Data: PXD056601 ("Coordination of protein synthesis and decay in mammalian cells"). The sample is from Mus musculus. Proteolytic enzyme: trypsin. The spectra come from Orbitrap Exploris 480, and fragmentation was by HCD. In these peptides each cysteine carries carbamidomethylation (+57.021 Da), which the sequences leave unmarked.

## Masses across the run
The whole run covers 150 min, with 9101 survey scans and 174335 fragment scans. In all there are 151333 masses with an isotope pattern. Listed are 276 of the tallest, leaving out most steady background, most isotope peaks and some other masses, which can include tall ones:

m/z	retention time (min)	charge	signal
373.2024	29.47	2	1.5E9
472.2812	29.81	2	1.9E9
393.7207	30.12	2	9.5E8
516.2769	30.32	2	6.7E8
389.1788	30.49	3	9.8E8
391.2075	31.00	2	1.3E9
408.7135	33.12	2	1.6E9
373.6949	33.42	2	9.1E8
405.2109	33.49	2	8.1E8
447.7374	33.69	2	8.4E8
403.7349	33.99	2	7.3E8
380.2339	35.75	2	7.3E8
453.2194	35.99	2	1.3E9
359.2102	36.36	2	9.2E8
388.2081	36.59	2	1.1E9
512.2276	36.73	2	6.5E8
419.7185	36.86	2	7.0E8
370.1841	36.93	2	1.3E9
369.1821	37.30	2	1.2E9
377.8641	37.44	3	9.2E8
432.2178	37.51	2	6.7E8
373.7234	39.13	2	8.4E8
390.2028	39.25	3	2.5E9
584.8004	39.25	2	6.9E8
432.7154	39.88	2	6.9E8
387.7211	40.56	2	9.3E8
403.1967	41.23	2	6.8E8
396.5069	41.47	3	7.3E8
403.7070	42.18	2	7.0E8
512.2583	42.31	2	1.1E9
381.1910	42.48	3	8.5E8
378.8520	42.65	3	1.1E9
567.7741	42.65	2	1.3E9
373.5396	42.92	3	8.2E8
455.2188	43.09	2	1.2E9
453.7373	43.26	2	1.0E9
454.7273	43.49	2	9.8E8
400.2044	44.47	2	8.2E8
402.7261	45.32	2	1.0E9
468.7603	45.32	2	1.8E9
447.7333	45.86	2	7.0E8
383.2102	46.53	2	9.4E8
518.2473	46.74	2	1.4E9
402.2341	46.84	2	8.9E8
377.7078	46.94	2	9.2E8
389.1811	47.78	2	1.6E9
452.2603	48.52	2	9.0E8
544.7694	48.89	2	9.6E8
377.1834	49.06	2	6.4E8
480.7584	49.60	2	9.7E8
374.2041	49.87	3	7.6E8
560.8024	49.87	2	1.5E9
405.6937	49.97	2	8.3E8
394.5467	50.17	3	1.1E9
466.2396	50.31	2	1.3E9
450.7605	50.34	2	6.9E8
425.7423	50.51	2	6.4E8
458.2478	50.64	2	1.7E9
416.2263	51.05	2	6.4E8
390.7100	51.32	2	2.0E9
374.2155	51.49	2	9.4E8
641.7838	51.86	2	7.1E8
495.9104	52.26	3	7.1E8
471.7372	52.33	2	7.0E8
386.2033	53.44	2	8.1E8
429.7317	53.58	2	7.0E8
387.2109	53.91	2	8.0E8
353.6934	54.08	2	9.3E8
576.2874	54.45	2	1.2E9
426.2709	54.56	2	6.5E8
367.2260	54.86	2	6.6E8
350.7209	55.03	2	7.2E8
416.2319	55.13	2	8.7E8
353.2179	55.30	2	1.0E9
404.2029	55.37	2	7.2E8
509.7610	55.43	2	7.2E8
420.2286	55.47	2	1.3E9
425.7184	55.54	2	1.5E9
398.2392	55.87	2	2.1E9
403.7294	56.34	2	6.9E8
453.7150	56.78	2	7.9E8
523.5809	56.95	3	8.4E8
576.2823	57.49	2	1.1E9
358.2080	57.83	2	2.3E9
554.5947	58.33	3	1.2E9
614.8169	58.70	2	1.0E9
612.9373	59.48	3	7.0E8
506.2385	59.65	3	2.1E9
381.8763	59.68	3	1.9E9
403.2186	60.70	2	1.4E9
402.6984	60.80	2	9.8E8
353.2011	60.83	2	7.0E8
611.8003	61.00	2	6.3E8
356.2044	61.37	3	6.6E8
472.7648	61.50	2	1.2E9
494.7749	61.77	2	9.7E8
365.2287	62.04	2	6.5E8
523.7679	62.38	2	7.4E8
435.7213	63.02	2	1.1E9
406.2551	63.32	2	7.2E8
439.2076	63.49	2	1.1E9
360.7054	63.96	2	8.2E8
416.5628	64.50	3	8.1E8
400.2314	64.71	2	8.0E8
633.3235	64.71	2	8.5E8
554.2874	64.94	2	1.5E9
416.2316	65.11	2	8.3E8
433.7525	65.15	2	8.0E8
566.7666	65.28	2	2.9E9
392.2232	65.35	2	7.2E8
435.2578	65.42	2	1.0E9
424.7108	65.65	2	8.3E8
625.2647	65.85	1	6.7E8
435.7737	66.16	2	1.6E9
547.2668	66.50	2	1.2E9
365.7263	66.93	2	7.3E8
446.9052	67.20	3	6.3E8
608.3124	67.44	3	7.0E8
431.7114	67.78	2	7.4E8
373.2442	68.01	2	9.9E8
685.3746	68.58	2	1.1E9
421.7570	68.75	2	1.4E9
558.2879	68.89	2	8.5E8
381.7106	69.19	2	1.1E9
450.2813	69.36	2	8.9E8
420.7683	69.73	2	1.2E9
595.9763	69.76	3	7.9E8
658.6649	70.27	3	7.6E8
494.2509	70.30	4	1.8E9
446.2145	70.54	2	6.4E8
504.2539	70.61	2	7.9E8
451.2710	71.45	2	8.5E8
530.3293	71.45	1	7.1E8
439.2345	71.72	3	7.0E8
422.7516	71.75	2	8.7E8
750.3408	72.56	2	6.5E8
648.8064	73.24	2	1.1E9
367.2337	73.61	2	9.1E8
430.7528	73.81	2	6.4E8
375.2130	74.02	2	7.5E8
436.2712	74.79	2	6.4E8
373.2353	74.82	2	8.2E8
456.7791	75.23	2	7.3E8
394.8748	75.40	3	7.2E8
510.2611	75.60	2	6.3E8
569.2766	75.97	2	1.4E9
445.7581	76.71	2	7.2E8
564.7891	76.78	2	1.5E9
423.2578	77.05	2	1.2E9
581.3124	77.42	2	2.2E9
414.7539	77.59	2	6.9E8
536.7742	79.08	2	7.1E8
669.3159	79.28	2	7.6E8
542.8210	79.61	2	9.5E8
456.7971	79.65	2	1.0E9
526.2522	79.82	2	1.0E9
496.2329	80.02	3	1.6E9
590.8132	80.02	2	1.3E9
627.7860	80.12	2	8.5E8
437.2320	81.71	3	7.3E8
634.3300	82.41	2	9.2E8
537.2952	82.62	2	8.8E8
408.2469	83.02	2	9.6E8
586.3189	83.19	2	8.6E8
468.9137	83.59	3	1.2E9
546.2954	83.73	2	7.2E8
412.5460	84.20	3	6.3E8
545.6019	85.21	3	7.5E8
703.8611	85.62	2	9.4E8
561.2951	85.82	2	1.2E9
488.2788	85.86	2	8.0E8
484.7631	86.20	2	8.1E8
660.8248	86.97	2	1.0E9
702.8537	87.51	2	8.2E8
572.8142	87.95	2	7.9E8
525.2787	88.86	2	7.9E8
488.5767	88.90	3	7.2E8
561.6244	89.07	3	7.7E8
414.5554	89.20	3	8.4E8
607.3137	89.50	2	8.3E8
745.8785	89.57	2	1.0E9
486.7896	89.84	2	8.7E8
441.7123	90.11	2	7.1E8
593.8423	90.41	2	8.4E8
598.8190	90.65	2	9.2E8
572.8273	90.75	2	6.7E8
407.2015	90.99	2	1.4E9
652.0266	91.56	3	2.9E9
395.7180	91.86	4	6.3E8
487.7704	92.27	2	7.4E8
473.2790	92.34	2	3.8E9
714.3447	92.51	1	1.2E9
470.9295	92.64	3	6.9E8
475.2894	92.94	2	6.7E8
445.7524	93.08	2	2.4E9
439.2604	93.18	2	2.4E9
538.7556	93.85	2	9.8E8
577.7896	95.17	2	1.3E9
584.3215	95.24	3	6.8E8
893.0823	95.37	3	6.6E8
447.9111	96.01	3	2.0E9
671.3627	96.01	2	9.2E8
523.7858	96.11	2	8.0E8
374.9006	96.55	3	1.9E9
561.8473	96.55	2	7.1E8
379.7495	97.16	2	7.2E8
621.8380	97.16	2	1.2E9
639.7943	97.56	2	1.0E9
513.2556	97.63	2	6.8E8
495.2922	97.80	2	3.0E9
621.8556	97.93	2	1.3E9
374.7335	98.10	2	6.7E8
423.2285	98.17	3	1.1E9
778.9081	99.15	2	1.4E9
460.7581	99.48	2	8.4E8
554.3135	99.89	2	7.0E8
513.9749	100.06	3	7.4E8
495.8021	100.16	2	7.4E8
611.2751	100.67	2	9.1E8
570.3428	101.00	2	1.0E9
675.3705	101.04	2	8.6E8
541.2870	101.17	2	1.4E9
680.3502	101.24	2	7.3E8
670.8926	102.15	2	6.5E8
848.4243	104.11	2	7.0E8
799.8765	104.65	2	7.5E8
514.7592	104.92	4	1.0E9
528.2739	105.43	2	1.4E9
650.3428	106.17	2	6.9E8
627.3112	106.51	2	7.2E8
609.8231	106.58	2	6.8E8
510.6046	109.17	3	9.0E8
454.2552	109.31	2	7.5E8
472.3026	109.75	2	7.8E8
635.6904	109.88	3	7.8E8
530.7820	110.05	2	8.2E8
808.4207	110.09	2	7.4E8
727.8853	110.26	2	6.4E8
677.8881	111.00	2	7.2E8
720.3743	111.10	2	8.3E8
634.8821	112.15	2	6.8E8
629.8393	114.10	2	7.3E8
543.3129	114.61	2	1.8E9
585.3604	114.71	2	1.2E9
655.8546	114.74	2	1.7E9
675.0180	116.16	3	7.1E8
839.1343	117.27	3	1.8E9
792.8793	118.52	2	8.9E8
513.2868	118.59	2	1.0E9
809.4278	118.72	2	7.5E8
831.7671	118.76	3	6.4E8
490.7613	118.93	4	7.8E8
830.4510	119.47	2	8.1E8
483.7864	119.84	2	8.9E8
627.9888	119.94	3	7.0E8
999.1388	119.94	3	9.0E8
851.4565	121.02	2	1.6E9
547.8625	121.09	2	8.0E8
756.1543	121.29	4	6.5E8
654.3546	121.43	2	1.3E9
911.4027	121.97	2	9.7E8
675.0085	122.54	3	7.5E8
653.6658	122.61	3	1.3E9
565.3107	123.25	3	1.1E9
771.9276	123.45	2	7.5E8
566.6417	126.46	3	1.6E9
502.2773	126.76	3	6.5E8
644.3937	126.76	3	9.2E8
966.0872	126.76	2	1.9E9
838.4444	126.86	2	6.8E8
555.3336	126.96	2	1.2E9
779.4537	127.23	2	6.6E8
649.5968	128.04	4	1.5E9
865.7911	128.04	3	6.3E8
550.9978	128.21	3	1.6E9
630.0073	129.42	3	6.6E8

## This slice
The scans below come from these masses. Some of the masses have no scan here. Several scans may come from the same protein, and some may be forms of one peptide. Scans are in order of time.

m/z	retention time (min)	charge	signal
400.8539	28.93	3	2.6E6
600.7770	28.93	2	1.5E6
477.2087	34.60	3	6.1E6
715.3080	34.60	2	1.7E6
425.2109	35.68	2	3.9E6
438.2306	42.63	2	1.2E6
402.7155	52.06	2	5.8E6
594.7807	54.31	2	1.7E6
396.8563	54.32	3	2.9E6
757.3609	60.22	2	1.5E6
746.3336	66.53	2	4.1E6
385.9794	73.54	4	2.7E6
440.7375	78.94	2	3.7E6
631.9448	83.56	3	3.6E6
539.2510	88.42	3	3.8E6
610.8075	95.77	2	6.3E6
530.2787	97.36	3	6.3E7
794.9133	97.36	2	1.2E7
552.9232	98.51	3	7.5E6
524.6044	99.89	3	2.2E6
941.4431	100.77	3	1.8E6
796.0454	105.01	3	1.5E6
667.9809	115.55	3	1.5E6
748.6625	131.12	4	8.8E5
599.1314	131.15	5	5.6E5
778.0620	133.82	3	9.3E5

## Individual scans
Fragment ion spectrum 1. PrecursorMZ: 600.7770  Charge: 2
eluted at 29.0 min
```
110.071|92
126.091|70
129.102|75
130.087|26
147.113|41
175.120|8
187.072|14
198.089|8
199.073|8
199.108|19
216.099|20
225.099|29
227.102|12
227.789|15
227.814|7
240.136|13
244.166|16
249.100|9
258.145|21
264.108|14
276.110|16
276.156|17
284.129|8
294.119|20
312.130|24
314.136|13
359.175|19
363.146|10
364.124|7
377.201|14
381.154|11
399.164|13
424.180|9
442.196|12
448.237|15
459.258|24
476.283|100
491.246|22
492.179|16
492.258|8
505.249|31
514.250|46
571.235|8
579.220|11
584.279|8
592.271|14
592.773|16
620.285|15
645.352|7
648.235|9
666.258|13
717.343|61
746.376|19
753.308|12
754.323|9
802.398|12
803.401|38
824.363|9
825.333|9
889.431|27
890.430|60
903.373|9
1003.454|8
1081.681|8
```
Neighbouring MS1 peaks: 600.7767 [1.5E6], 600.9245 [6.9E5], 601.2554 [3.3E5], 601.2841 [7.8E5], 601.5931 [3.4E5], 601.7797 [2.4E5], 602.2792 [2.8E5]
Best candidate: SSHSGPAEATEK - 99%
Identified fragments:
  147.11 y1
  276.16 y2
  377.20 y3
  448.24 y4
  802.40 y8
  889.43 y9
  312.13 b3
  399.16 b4
  753.31 b8
  824.36 b9
  129.10 y1-H2O
  130.09 y1-NH3
  258.15 y2-H2O
  294.12 b3-H2O
  381.15 b4-H2O
  592.27 prec-NH3^2
  110.07 immonium H
  592.77 prec-NH3^2 isotope

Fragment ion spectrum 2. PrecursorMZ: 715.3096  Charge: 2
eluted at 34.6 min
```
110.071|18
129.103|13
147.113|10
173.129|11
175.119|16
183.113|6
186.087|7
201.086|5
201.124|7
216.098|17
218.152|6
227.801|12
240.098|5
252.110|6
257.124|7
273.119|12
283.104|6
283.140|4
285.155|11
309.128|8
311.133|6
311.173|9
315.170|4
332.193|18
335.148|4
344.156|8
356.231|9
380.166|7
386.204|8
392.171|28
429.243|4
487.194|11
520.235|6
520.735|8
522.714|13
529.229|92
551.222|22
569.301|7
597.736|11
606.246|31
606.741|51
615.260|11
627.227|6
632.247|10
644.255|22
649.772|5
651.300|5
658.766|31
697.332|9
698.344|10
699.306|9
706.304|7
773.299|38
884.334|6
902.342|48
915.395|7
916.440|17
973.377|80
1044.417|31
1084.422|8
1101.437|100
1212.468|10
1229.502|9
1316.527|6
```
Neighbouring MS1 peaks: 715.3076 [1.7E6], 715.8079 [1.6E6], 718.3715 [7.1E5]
Best candidate: LSQGAAEEDHGCR - 99%
Identified fragments:
  175.12 y1
  335.15 y2
  392.17 y3
  529.23 y4
  644.26 y5
  773.30 y6
  902.34 y7
  973.38 y8
  487.19 y8^2
  1044.42 y9
  522.71 y9^2
  1101.44 y10
  551.22 y10^2
  1229.50 y11
  615.26 y11^2
  1316.53 y12
  658.77 y12^2
  201.12 b2
  386.20 b4
  627.23 y5-NH3
  884.33 y7-H2O
  1084.42 y10-NH3
  1212.47 y11-NH3
  606.25 y11-H2O^2
  606.74 y11-NH3^2
  183.11 b2-H2O
  311.17 b3-H2O
  173.13 a2
  706.30 prec-H2O^2
  186.09 internal QG
  201.09 internal AE
  216.10 internal SQ
  257.12 internal QGA
  273.12 internal SQG
  344.16 internal SQGA
  110.07 immonium H
Probable co-eluting peptide: GGHGAASPSDKGAHPSGGADDVAK/3 at m/z 716.00, with y1 147.11, y2 218.15, b3 252.11, b4 309.13, b5 380.17, y10 916.44

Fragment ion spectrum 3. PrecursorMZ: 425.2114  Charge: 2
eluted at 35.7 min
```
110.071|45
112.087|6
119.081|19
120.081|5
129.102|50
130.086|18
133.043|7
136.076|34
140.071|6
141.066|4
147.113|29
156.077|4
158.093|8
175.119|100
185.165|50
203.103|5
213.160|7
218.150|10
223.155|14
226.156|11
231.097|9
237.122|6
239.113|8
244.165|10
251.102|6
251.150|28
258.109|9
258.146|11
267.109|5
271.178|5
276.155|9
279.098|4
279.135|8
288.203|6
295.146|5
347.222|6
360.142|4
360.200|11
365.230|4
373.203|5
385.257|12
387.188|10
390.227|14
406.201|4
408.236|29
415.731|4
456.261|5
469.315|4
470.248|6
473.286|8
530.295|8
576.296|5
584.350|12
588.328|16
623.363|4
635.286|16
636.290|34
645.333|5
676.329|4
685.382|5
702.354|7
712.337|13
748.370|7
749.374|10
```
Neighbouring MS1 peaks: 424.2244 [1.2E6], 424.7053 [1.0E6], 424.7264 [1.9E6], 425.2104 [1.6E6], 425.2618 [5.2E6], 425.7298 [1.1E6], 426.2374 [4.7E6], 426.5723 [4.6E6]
Best candidate: TCGEAIAK - 90%
Identified fragments:
  147.11 y1
  218.15 y2
  588.33 y6
  748.37 y7
  129.10 y1-H2O
  130.09 y1-NH3
  133.04 immonium C(cam)
Probable co-eluting peptide: M[Oxidation]GGDIANR/2 at m/z 425.20, with y1 175.12, y3 360.20, y4 473.29, y6 645.33, y7 702.35

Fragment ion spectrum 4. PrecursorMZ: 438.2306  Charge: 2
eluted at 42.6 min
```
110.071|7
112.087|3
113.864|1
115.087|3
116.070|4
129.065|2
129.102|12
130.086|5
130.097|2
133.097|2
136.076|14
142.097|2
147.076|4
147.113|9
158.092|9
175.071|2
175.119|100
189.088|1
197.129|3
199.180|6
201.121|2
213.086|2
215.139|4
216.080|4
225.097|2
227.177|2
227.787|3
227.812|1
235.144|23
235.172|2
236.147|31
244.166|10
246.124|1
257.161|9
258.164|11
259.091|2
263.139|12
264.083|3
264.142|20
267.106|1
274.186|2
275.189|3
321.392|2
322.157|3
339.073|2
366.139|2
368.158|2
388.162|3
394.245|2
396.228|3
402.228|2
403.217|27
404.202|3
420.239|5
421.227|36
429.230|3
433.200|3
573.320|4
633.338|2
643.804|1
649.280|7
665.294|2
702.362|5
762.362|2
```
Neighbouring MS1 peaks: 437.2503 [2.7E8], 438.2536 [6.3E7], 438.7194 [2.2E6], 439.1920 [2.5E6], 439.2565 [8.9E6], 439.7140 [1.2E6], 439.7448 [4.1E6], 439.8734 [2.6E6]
Best candidate: unassigned

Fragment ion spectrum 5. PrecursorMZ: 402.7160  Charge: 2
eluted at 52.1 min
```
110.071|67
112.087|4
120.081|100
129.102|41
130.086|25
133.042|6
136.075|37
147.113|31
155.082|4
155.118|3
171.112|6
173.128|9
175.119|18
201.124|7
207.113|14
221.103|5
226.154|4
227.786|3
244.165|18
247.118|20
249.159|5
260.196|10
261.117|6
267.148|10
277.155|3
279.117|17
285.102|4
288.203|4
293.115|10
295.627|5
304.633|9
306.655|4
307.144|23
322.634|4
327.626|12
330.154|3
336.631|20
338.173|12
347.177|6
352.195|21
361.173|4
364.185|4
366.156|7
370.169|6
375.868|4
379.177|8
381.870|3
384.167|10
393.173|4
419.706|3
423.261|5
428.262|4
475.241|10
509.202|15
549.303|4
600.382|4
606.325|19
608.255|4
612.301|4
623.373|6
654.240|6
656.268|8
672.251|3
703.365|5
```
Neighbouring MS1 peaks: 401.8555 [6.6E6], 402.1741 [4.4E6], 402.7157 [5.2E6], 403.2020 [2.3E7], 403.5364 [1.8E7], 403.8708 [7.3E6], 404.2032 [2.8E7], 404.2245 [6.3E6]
Best candidate: TPGFASPK - 99%
Identified fragments:
  147.11 y1
  244.17 y2
  549.30 y5
  606.33 y6
  352.20 y7^2
  129.10 y1-H2O
  130.09 y1-NH3
  226.15 y2-H2O
  171.11 a2
  120.08 immonium F

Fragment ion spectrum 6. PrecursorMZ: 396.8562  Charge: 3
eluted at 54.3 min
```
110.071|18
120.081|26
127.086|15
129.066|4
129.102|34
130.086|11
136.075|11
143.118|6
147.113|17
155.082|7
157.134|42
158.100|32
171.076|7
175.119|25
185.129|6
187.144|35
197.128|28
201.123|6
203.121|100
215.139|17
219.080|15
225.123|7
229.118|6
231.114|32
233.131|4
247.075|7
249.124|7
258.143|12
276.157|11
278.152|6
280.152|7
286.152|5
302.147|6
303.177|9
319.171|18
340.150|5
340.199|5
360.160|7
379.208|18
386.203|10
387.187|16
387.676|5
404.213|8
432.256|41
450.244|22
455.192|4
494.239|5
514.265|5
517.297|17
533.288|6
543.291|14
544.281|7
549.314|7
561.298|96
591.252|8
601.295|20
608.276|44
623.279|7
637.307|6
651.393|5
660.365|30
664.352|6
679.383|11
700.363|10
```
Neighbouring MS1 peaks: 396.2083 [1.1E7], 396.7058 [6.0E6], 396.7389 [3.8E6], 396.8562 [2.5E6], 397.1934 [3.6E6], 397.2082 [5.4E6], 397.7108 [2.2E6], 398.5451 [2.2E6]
Best candidate: ELDMVSTHEK - 90%
Identified fragments:
  147.11 y1
  276.16 y2
  514.27 y4
  601.30 y5
  700.36 y6
  129.10 y1-H2O
  130.09 y1-NH3
  258.14 y2-H2O
  249.12 y4-NH3^2
  225.12 b2-H2O
  340.15 b3-H2O
  215.14 a2
  110.07 immonium H

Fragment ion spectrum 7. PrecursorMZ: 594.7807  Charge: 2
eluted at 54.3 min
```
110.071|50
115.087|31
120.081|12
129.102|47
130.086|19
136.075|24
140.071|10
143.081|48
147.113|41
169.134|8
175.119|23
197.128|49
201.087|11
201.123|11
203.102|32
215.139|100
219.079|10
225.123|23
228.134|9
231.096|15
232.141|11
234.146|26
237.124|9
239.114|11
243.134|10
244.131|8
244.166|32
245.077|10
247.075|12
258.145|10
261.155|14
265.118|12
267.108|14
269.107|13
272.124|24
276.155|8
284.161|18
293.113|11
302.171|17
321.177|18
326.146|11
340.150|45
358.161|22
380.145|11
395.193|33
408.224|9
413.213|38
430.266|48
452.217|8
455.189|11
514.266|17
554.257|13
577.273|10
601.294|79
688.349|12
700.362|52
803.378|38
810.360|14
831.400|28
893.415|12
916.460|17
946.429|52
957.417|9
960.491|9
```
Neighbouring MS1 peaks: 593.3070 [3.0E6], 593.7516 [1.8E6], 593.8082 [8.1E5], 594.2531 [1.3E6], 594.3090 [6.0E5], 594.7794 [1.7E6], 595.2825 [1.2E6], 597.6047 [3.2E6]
The same neutral mass as scan 6, in a different charge state and at about the same time. The peaks in common include scan 6's y1, y2, y4, y5 and y6.
Best candidate: ELDMVSTHEK - 99%
Identified fragments:
  147.11 y1
  276.16 y2
  413.21 y3
  514.27 y4
  601.29 y5
  700.36 y6
  831.40 y7
  946.43 y8
  243.13 b2
  358.16 b3
  129.10 y1-H2O
  130.09 y1-NH3
  258.15 y2-H2O
  225.12 b2-H2O
  340.15 b3-H2O
  215.14 a2
  219.08 internal DM-CO
  239.11 internal TH
  247.08 internal DM
  267.11 internal HE
  326.15 internal STH
  455.19 internal STHE
  110.07 immonium H

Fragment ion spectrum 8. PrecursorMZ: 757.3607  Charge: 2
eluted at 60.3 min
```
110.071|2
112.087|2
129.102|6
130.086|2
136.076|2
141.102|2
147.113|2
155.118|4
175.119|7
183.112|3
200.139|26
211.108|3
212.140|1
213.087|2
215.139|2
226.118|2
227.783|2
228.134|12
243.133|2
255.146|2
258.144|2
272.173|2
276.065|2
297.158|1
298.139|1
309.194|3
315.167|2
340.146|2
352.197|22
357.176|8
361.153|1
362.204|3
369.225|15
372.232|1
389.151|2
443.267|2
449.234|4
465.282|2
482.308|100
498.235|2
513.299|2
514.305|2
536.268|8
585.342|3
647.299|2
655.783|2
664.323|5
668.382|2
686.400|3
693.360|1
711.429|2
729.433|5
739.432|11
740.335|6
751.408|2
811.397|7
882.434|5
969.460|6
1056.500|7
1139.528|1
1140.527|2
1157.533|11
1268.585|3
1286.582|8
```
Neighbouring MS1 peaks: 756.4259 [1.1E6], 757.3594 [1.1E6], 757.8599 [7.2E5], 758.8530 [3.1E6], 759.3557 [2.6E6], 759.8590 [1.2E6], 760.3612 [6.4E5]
Best candidate: NLETSSAFQSSSQK - 99%
Identified fragments:
  147.11 y1
  362.20 y3
  449.23 y4
  536.27 y5
  664.32 y6
  811.40 y7
  882.43 y8
  969.46 y9
  1056.50 y10
  1157.53 y11
  1286.58 y12
  228.13 b2
  357.18 b3
  129.10 y1-H2O
  130.09 y1-NH3
  258.14 y2-NH3
  647.30 y6-NH3
  1139.53 y11-H2O
  1140.53 y11-NH3
  1268.59 y12-H2O
  211.11 b2-NH3
  340.15 b3-NH3
  200.14 a2

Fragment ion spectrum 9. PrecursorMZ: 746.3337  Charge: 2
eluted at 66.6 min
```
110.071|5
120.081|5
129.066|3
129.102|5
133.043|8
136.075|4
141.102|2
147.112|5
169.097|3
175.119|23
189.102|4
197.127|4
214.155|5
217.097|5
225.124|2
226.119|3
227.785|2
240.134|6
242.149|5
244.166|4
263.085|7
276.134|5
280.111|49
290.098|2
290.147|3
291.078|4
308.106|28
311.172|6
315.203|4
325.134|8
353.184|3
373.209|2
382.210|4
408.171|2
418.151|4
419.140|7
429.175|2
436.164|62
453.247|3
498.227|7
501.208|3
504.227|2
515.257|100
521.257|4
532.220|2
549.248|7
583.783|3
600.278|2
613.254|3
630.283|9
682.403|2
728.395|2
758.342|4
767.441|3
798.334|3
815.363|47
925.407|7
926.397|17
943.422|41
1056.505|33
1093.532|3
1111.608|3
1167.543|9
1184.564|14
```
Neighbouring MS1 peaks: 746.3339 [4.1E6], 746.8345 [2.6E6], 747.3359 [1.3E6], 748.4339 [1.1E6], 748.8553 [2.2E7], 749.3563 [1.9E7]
Best candidate: CFQIQGQDPQDR - 99%
Identified fragments:
  175.12 y1
  290.15 y2
  515.26 y4
  630.28 y5
  758.34 y6
  815.36 y7
  943.42 y8
  1056.51 y9
  1184.56 y10
  308.11 b2
  436.16 b3
  549.25 b4
  498.23 y4-NH3
  613.25 y5-NH3
  798.33 y7-NH3
  925.41 y8-H2O
  926.40 y8-NH3
  1167.54 y10-NH3
  583.78 y10-H2O^2
  290.10 b2-H2O
  418.15 b3-H2O
  419.14 b3-NH3
  532.22 b4-NH3
  133.04 a1
  280.11 a2
  408.17 a3
  521.26 a4
  214.16 internal QI-CO
  226.12 internal PQ
  242.15 internal QI
  276.13 internal FQ
  429.18 internal QGQD
  120.08 immonium F

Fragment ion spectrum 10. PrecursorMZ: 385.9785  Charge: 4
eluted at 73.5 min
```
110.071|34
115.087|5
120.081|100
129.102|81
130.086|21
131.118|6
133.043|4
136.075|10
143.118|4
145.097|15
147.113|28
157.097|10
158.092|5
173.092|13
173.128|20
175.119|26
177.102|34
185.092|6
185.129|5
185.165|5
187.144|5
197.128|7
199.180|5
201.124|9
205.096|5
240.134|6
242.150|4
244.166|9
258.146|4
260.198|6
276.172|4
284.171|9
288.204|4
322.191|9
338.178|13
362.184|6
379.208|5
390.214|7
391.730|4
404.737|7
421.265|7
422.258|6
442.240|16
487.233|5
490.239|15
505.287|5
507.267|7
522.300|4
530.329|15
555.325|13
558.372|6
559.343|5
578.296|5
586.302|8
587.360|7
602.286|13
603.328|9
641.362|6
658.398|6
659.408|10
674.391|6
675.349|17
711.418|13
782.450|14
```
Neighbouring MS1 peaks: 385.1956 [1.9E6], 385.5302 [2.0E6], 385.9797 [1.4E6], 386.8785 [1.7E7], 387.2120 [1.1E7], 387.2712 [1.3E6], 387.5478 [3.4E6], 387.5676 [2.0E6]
Best candidate: QLHQLLPSHVLQK - 99%
Identified fragments:
  147.11 y1
  244.17 y4^2
  711.42 y6
  404.74 y7^2
  242.15 b2
  379.21 b3
  507.27 b4
  129.10 y1-H2O
  130.09 y1-NH3
  258.15 y2-NH3
  362.18 b3-NH3
  490.24 b4-NH3
  603.33 b5-NH3
  110.07 immonium H

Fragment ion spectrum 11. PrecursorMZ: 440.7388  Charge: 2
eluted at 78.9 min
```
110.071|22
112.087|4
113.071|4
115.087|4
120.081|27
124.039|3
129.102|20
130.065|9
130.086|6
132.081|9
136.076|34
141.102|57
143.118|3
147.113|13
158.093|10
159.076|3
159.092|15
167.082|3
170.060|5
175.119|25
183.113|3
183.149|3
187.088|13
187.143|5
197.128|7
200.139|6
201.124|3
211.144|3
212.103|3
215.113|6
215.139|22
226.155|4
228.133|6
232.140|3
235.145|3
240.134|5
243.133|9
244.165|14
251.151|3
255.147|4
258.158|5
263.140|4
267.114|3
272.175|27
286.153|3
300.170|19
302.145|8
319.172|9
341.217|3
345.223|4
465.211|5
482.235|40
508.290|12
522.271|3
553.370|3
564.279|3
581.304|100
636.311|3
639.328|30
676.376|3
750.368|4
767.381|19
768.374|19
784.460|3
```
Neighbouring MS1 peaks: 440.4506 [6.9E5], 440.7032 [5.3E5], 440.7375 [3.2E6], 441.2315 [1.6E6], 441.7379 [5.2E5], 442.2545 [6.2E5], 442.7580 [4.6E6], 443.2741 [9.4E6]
Best candidate: LWVYSGR - 99%
Identified fragments:
  175.12 y1
  232.14 y2
  319.17 y3
  482.24 y4
  581.30 y5
  767.38 y6
  300.17 b2
  158.09 y1-NH3
  215.11 y2-NH3
  302.15 y3-NH3
  465.21 y4-NH3
  564.28 y5-NH3
  272.18 a2
  235.15 internal VY-CO
  258.16 internal WV-CO
  263.14 internal VY
  286.15 internal WV
  112.09 immonium R-NH3
  136.08 immonium Y
  159.09 immonium W

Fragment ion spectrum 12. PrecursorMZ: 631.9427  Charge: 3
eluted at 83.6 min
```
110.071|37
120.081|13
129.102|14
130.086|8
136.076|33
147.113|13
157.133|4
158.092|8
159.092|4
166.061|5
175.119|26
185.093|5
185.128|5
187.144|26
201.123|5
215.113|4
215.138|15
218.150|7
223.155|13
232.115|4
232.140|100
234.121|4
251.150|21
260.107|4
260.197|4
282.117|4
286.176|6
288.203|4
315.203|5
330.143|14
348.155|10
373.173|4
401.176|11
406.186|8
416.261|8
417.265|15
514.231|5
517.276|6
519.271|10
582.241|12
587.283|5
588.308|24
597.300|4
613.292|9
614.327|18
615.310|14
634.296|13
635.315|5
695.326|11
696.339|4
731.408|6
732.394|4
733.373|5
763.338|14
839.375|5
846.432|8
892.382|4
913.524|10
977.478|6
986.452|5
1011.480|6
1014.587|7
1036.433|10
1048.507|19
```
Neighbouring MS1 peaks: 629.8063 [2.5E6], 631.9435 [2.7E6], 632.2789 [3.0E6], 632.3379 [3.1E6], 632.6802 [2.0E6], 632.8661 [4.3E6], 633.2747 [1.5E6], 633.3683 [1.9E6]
Best candidate: SGHWNIYGSEEDLCAR - 99%
Identified fragments:
  175.12 y1
  406.19 y3
  519.27 y4
  634.30 y5
  763.34 y6
  892.38 y7
  1036.43 y9
  282.12 b3
  582.24 b5
  695.33 b6
  158.09 y1-NH3
  110.07 immonium H
  136.08 immonium Y
  159.09 immonium W

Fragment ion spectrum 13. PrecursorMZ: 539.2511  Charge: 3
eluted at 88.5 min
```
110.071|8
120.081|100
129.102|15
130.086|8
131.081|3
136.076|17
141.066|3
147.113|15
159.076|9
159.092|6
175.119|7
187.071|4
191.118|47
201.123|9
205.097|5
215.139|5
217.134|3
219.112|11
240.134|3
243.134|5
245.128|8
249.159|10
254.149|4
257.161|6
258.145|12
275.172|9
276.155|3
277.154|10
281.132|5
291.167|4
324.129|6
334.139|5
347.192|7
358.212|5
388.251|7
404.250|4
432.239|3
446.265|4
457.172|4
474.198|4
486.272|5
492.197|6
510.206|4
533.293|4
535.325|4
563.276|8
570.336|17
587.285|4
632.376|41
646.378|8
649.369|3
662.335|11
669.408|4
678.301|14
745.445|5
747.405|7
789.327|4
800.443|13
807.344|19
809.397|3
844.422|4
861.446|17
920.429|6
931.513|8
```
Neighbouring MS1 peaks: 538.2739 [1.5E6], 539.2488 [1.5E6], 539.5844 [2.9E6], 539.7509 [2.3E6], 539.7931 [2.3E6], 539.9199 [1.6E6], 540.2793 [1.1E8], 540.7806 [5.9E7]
Best candidate: EGHWPEAFSEVAEK - 98%
Identified fragments:
  147.11 y1
  276.16 y2
  347.19 y3
  446.27 y4
  662.34 y6
  809.40 y7
  187.07 b2
  324.13 b3
  510.21 b4
  807.34 b7
  129.10 y1-H2O
  130.09 y1-NH3
  258.15 y2-H2O
  492.20 b4-H2O
  789.33 b7-H2O
  159.08 a2
  110.07 immonium H
  120.08 immonium F
  159.09 immonium W
Probable co-eluting peptide: FGEVLEISGK/2 at m/z 539.79, with b2 205.10, y3 291.17, b3 334.14, y4 404.25, y5 533.29, y6 646.38, y7 745.45, y9 931.51

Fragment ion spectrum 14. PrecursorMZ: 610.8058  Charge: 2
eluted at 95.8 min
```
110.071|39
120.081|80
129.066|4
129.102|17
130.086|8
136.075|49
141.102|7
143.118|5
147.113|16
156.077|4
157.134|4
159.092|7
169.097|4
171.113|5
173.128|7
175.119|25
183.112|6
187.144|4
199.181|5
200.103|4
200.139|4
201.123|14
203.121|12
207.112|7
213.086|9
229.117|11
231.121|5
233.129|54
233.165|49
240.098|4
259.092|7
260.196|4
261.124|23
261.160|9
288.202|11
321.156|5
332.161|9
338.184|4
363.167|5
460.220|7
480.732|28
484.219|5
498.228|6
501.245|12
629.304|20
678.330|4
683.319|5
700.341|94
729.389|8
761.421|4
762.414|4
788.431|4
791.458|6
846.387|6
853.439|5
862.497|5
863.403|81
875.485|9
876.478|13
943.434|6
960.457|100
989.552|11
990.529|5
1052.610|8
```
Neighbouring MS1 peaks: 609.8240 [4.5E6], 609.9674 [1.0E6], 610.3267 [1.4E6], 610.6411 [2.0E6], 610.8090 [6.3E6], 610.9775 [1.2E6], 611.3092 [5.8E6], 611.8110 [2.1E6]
Best candidate: LFPYAQYYR - 99%
Identified fragments:
  175.12 y1
  338.18 y2
  501.25 y3
  629.30 y4
  700.34 y5
  863.40 y6
  960.46 y7
  480.73 y7^2
  261.16 b2
  321.16 y2-NH3
  484.22 y3-NH3
  683.32 y5-NH3
  943.43 y7-NH3
  233.17 a2
  200.10 internal AQ
  233.13 internal PY-CO
  261.12 internal PY
  332.16 internal PYA
  363.17 internal YAQ
  460.22 internal PYAQ
  120.08 immonium F
  136.08 immonium Y

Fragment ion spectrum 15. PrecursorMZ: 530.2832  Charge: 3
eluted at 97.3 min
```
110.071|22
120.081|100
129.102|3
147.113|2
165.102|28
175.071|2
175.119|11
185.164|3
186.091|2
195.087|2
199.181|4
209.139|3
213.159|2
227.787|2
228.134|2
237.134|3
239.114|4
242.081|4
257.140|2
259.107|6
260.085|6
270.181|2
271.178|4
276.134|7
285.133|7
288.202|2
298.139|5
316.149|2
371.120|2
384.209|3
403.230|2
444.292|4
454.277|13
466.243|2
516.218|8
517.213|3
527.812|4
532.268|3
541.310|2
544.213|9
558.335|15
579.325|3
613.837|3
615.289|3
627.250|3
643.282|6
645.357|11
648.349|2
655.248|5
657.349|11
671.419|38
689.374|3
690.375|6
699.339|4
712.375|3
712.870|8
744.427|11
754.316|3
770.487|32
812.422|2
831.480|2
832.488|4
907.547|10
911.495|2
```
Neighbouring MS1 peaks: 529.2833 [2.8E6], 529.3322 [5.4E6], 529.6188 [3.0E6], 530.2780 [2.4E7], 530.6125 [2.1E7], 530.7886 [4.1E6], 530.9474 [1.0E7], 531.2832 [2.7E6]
Best candidate: FQSGDFHVINGVLR - 90%
Identified fragments:
  175.12 y1
  288.20 y2
  444.29 y4
  558.34 y5
  671.42 y6
  770.49 y7
  907.55 y8
  454.28 y8^2
  527.81 y9^2
  613.84 y11^2
  657.35 y12^2
  276.13 b2
  271.18 y2-NH3
  541.31 y5-NH3
  648.35 y12-H2O^2
  712.38 y13-H2O^2
  712.87 y13-NH3^2
  259.11 b2-NH3
  699.34 b13-NH3^2
  185.16 internal VI-CO
  209.14 internal HV-CO
  213.16 internal VI
  228.13 internal IN
  237.13 internal HV
  257.14 internal FH-CO
  260.09 internal SGD
  270.18 internal GVL
  285.13 internal FH
  110.07 immonium H
  120.08 immonium F

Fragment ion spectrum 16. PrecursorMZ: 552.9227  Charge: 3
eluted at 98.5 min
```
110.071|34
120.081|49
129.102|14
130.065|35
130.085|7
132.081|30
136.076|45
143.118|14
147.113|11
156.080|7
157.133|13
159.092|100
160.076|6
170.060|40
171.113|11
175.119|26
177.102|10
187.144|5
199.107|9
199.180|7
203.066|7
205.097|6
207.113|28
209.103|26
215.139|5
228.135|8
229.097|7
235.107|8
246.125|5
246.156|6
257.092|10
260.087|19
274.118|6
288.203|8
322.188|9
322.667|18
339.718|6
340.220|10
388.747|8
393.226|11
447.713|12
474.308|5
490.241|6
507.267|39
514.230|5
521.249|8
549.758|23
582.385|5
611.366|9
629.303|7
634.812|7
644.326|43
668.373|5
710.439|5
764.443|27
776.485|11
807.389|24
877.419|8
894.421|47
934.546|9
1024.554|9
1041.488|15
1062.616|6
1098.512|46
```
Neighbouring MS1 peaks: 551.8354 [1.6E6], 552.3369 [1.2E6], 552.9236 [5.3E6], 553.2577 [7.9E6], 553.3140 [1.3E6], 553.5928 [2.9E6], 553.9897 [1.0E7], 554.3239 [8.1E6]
Best candidate: WSDGLGFSYHNFAR - 99%
Identified fragments:
  175.12 y1
  246.16 y2
  393.23 y3
  507.27 y4
  644.33 y5
  322.67 y5^2
  807.39 y6
  894.42 y7
  447.71 y7^2
  1041.49 y8
  521.25 y8^2
  1098.51 y9
  549.76 y9^2
  634.81 y11^2
  274.12 b2
  490.24 y4-NH3
  246.13 a2
  143.12 internal GL-CO
  171.11 internal GL
  177.10 internal GF-CO
  203.07 internal SD
  205.10 internal GF
  207.11 internal FS-CO
  228.14 internal GLG
  235.11 internal FS
  260.09 internal SDG
  110.07 immonium H
  120.08 immonium F
  136.08 immonium Y
  159.09 immonium W

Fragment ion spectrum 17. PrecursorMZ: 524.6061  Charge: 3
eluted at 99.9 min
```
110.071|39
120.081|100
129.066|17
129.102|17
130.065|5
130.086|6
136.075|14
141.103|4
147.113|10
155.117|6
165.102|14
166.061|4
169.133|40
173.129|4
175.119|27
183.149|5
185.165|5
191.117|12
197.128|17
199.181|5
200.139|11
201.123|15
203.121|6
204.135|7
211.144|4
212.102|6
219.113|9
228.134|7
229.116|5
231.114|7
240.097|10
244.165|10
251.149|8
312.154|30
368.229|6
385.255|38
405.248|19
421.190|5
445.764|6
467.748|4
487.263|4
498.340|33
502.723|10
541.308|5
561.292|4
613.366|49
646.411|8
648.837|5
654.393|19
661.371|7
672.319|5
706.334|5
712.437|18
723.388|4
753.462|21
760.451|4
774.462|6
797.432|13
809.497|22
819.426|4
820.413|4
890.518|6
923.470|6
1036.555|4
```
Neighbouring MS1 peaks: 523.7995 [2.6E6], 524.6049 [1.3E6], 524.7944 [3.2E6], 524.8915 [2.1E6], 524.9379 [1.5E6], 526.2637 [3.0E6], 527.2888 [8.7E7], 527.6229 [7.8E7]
Best candidate: FQSGDFHVIN[Ammonia-loss]GVLR - 35%; or other - 65%
Identified fragments:
  175.12 y1
  541.31 y5
  654.39 y6
  753.46 y7
  890.52 y8
  445.76 y8^2
  648.84 y12^2
  110.07 immonium H
  120.08 immonium F

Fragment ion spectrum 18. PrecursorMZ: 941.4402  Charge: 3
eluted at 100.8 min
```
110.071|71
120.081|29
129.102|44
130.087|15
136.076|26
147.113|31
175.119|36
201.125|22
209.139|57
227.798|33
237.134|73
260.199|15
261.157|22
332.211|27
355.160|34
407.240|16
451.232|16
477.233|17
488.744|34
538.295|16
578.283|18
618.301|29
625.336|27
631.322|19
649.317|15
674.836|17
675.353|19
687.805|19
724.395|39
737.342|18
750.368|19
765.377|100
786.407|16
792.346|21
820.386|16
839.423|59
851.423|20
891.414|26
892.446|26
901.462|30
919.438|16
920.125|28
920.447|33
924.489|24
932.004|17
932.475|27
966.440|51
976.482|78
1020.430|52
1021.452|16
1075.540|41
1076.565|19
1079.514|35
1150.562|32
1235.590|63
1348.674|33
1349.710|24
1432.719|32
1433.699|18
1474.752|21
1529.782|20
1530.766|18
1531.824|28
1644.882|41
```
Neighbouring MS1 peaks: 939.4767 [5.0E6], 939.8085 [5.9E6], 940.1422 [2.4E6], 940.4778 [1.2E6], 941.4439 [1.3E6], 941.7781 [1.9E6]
Best candidate: SSPAGFSFGAGVNNPPNAAIDTTATSENK - 90%
Identified fragments:
  147.11 y1
  261.16 y2
  477.23 y4
  578.28 y5
  649.32 y6
  750.37 y7
  851.42 y8
  1079.51 y10
  1150.56 y11
  1432.72 y14
  1529.78 y15
  765.38 y15^2
  966.44 b11
  129.10 y1-H2O
  130.09 y1-NH3
  920.45 y18-NH3^2
  891.41 b10-H2O
  451.23 internal PPNAA
  120.08 immonium F

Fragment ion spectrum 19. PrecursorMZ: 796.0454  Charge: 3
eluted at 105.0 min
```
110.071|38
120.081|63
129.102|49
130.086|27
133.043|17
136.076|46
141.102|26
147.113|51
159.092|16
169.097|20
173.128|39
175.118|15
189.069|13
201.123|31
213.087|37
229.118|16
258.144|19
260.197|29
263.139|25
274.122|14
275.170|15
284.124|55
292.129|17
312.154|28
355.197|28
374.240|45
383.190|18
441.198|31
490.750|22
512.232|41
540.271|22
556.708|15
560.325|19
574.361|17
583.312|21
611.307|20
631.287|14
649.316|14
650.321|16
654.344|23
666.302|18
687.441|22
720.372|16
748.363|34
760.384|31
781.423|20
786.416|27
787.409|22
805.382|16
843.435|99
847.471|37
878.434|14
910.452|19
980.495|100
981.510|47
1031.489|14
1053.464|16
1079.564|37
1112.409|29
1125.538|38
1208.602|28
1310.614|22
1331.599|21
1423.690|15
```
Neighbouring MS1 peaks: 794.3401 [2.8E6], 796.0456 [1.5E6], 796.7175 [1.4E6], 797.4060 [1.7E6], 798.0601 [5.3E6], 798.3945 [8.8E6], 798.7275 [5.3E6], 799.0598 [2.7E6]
Best candidate: MGFCTDREDINSLCLTVVQK - 90%
Identified fragments:
  147.11 y1
  275.17 y2
  374.24 y3
  574.36 y5
  687.44 y6
  847.47 y7
  189.07 b2
  1112.41 b9
  556.71 b9^2
  129.10 y1-H2O
  130.09 y1-NH3
  258.14 y2-NH3
  120.08 immonium F
  133.04 immonium C(cam)

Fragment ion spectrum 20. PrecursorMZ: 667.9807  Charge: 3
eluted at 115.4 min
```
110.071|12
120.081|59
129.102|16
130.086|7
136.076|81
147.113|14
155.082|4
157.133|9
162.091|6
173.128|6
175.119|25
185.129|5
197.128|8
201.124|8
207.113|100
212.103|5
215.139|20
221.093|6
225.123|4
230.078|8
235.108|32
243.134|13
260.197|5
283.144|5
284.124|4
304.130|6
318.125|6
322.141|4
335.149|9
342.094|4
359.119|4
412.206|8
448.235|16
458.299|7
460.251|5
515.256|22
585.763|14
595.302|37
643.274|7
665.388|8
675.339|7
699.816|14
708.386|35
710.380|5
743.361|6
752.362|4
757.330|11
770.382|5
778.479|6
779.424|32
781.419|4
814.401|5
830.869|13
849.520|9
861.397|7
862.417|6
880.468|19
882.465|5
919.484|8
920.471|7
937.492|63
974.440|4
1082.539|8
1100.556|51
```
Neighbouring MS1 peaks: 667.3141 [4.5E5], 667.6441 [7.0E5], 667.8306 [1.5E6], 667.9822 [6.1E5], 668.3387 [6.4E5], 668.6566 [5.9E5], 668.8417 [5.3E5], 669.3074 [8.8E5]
Best candidate: ELVFDIDMTDYDDVRR - 99%
Identified fragments:
  175.12 y1
  412.21 y6^2
  585.76 y9^2
  643.27 y10^2
  699.82 y11^2
  757.33 y12^2
  830.87 y13^2
  243.13 b2
  225.12 b2-H2O
  814.40 b7-H2O
  215.14 a2
  120.08 immonium F
  136.08 immonium Y
Probable co-eluting peptide: SFYGTALFLCR/2 at m/z 667.83, with b2 235.11, y2 335.15, y3 448.24, y4 595.30, y5 708.39, y6 779.42, y7 880.47, y8 937.49, y9 1100.56

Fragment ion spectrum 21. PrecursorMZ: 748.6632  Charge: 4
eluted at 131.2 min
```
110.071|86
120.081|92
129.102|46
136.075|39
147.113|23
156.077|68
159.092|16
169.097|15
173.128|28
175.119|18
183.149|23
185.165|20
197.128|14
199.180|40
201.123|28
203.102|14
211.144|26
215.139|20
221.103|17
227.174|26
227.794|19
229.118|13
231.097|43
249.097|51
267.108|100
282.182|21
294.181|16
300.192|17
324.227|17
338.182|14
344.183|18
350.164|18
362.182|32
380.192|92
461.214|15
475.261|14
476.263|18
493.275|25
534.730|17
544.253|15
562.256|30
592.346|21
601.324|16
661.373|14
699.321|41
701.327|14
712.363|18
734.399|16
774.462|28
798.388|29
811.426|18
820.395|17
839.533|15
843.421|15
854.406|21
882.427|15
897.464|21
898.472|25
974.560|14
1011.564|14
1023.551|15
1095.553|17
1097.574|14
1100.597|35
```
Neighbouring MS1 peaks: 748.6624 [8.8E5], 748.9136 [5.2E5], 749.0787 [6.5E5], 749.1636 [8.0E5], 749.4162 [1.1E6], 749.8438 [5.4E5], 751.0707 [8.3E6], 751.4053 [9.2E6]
Best candidate: EHLLVSIPLLISHLEAESIVVHTYAAH - 99%
Identified fragments:
  156.08 y1
  461.21 y4
  562.26 y5
  699.32 y6
  350.16 y6^2
  798.39 y7
  897.46 y8
  1097.57 y10
  1100.60 y20^2
  267.11 b2
  380.19 b3
  493.28 b4
  592.35 b5
  661.37 b18^3
  544.25 y5-H2O
  249.10 b2-H2O
  362.18 b3-H2O
  475.26 b4-H2O
  173.13 internal SI-CO
  183.15 internal IP-CO
  199.18 internal LL-CO
  201.12 internal SI
  211.14 internal IP
  227.17 internal LL
  282.18 internal LVS-H2O
  300.19 internal LVS
  324.23 internal IPL
  338.18 internal ISH
  110.07 immonium H
  136.08 immonium Y

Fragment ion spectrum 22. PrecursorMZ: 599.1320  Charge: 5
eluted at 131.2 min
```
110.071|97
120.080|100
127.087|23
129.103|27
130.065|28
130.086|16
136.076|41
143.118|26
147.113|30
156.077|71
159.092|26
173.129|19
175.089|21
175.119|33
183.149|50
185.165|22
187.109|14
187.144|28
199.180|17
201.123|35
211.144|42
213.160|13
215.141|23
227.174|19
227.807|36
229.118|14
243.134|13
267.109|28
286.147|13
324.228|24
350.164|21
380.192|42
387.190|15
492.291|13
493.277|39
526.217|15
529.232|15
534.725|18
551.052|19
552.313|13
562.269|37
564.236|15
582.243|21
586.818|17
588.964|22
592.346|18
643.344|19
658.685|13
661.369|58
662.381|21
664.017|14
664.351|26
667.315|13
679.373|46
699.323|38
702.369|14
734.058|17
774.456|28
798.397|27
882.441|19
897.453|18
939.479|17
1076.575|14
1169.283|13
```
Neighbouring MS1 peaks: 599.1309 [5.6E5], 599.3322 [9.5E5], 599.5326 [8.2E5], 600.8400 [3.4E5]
Same neutral mass as scan 21, at another charge and at about the same time. The peaks in common include scan 21's b5, b18^3, y1, y5, y6, y6^2, y7 and y8.
Best candidate: EHLLVSIPLLISHLEAESIVVHTYAAH - 99%
Identified fragments:
  156.08 y1
  562.27 y5
  699.32 y6
  350.16 y6^2
  798.40 y7
  897.45 y8
  882.44 y16^2
  664.02 y18^3
  734.06 y20^3
  267.11 b2
  380.19 b3
  493.28 b4
  592.35 b5
  679.37 b6
  661.37 b18^3
  774.46 b7-H2O
  324.23 internal IPL
  110.07 immonium H
  136.08 immonium Y
  664.35 y18^3 isotope

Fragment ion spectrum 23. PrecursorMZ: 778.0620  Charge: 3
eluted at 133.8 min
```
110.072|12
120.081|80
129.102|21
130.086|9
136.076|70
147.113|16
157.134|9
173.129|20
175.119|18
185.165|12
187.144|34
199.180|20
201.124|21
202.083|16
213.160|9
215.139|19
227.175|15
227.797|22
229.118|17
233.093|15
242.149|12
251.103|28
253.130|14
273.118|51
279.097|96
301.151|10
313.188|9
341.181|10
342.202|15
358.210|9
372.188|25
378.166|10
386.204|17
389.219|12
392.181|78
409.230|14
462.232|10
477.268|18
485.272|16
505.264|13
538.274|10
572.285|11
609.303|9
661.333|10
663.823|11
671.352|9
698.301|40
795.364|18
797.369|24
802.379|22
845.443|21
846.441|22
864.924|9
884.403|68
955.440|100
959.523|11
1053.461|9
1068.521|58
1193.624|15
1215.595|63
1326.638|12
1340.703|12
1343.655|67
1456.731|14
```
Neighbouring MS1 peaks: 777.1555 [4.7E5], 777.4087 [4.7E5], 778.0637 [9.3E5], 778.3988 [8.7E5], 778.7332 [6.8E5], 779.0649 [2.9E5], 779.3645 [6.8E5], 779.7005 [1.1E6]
Best candidate: YDLLVSNAIQFLASVCERPH - 99%
Identified fragments:
  253.13 y2
  409.23 y3
  538.27 y4
  698.30 y5
  797.37 y6
  884.40 y7
  955.44 y8
  1068.52 y9
  1215.60 y10
  1343.66 y11
  1456.73 y12
  864.92 y15^2
  279.10 b2
  392.18 b3
  505.26 b4
  1326.64 y11-NH3
  663.82 y11-NH3^2
  251.10 a2
  477.27 a4
  185.17 internal LV-CO
  199.18 internal LL-CO
  201.12 internal DL-CO
  202.08 internal SN
  213.16 internal LV
  227.18 internal LL
  229.12 internal DL
  242.15 internal IQ
  273.12 internal SNA
  301.15 internal VSN
  313.19 internal AIQ
  342.20 internal DLL
  372.19 internal VSNA
  386.20 internal SNAI
  389.22 internal IQF
  110.07 immonium H
  120.08 immonium F
  136.08 immonium Y

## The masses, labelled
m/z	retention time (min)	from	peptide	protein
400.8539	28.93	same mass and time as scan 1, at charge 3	SSHSGPAEATEK	Mrc2
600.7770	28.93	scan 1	SSHSGPAEATEK	Mrc2
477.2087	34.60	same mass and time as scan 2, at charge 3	LSQGAAEEDHGCR	Mrc2
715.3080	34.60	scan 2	LSQGAAEEDHGCR	Mrc2
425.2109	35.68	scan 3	TCGEAIAK	Znf281
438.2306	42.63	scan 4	no label	-
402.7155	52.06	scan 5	TPGFASPK	Nup153
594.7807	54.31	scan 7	ELDMVSTHEK	Prim1
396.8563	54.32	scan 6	ELDMVSTHEK	Prim1
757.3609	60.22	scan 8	NLETSSAFQSSSQK	Znf281
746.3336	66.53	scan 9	CFQIQGQDPQDR	a variant or close relative of Mrc2
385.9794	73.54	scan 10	QLHQLLPSHVLQK	Papola
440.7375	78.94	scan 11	LWVYSGR	Prim1
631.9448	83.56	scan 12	SGHWNIYGSEEDLCAR	Mrc2
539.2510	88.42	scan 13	EGHWPEAFSEVAEK	Eif1ad
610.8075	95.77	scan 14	LFPYAQYYR	Prim1
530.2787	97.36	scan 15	FQSGDFHVINGVLR	Cse1l
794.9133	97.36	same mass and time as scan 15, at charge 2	FQSGDFHVINGVLR	Cse1l
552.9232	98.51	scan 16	WSDGLGFSYHNFAR	Mrc2
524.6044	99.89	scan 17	FQSGDFHVIN[Ammonia-loss]GVLR (only a guess)	Cse1l, if the peptide is right
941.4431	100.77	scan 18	SSPAGFSFGAGVNNPPNAAIDTTATSENK	Nup153
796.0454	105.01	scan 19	MGFCTDREDINSLCLTVVQK	Hmgcs1
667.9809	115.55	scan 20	ELVFDIDMTDYDDVRR	Prim1
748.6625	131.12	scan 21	EHLLVSIPLLISHLEAESIVVHTYAAH	Cse1l
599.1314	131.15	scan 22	EHLLVSIPLLISHLEAESIVVHTYAAH	Cse1l
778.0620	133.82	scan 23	YDLLVSNAIQFLASVCERPH	Cse1l

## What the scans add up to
- Scans 1, 2, 9, 12 and 16: 5 peptides of C-type mannose receptor 2 (Mrc2, Q64449) or of its close relatives.
- Scans 3 and 8: 2 peptides of Zinc finger protein 281 (Znf281, Q99LI5). These scans cover residues 363-370 and 771-784 of its 893 residues.
- Scans 5 and 18: 2 peptides of Nuclear pore complex protein Nup153 (Nup153, E9Q3G8). These scans cover residues 610-617 and 1006-1034 of its 1462 residues.
- Scans 6, 7, 11, 14 and 20: 4 peptides of DNA primase small subunit (Prim1, P20664). These scans cover residues 20-28, 105-120, 156-162 and 355-364 of its 417 residues.
- Scans 15, 21, 22 and 23: 3 peptides of Exportin-2 (Cse1l, Q9ERK4). These scans cover residues 138-151, 310-329 and 498-524 of its 971 residues. Scan 17 may belong here too.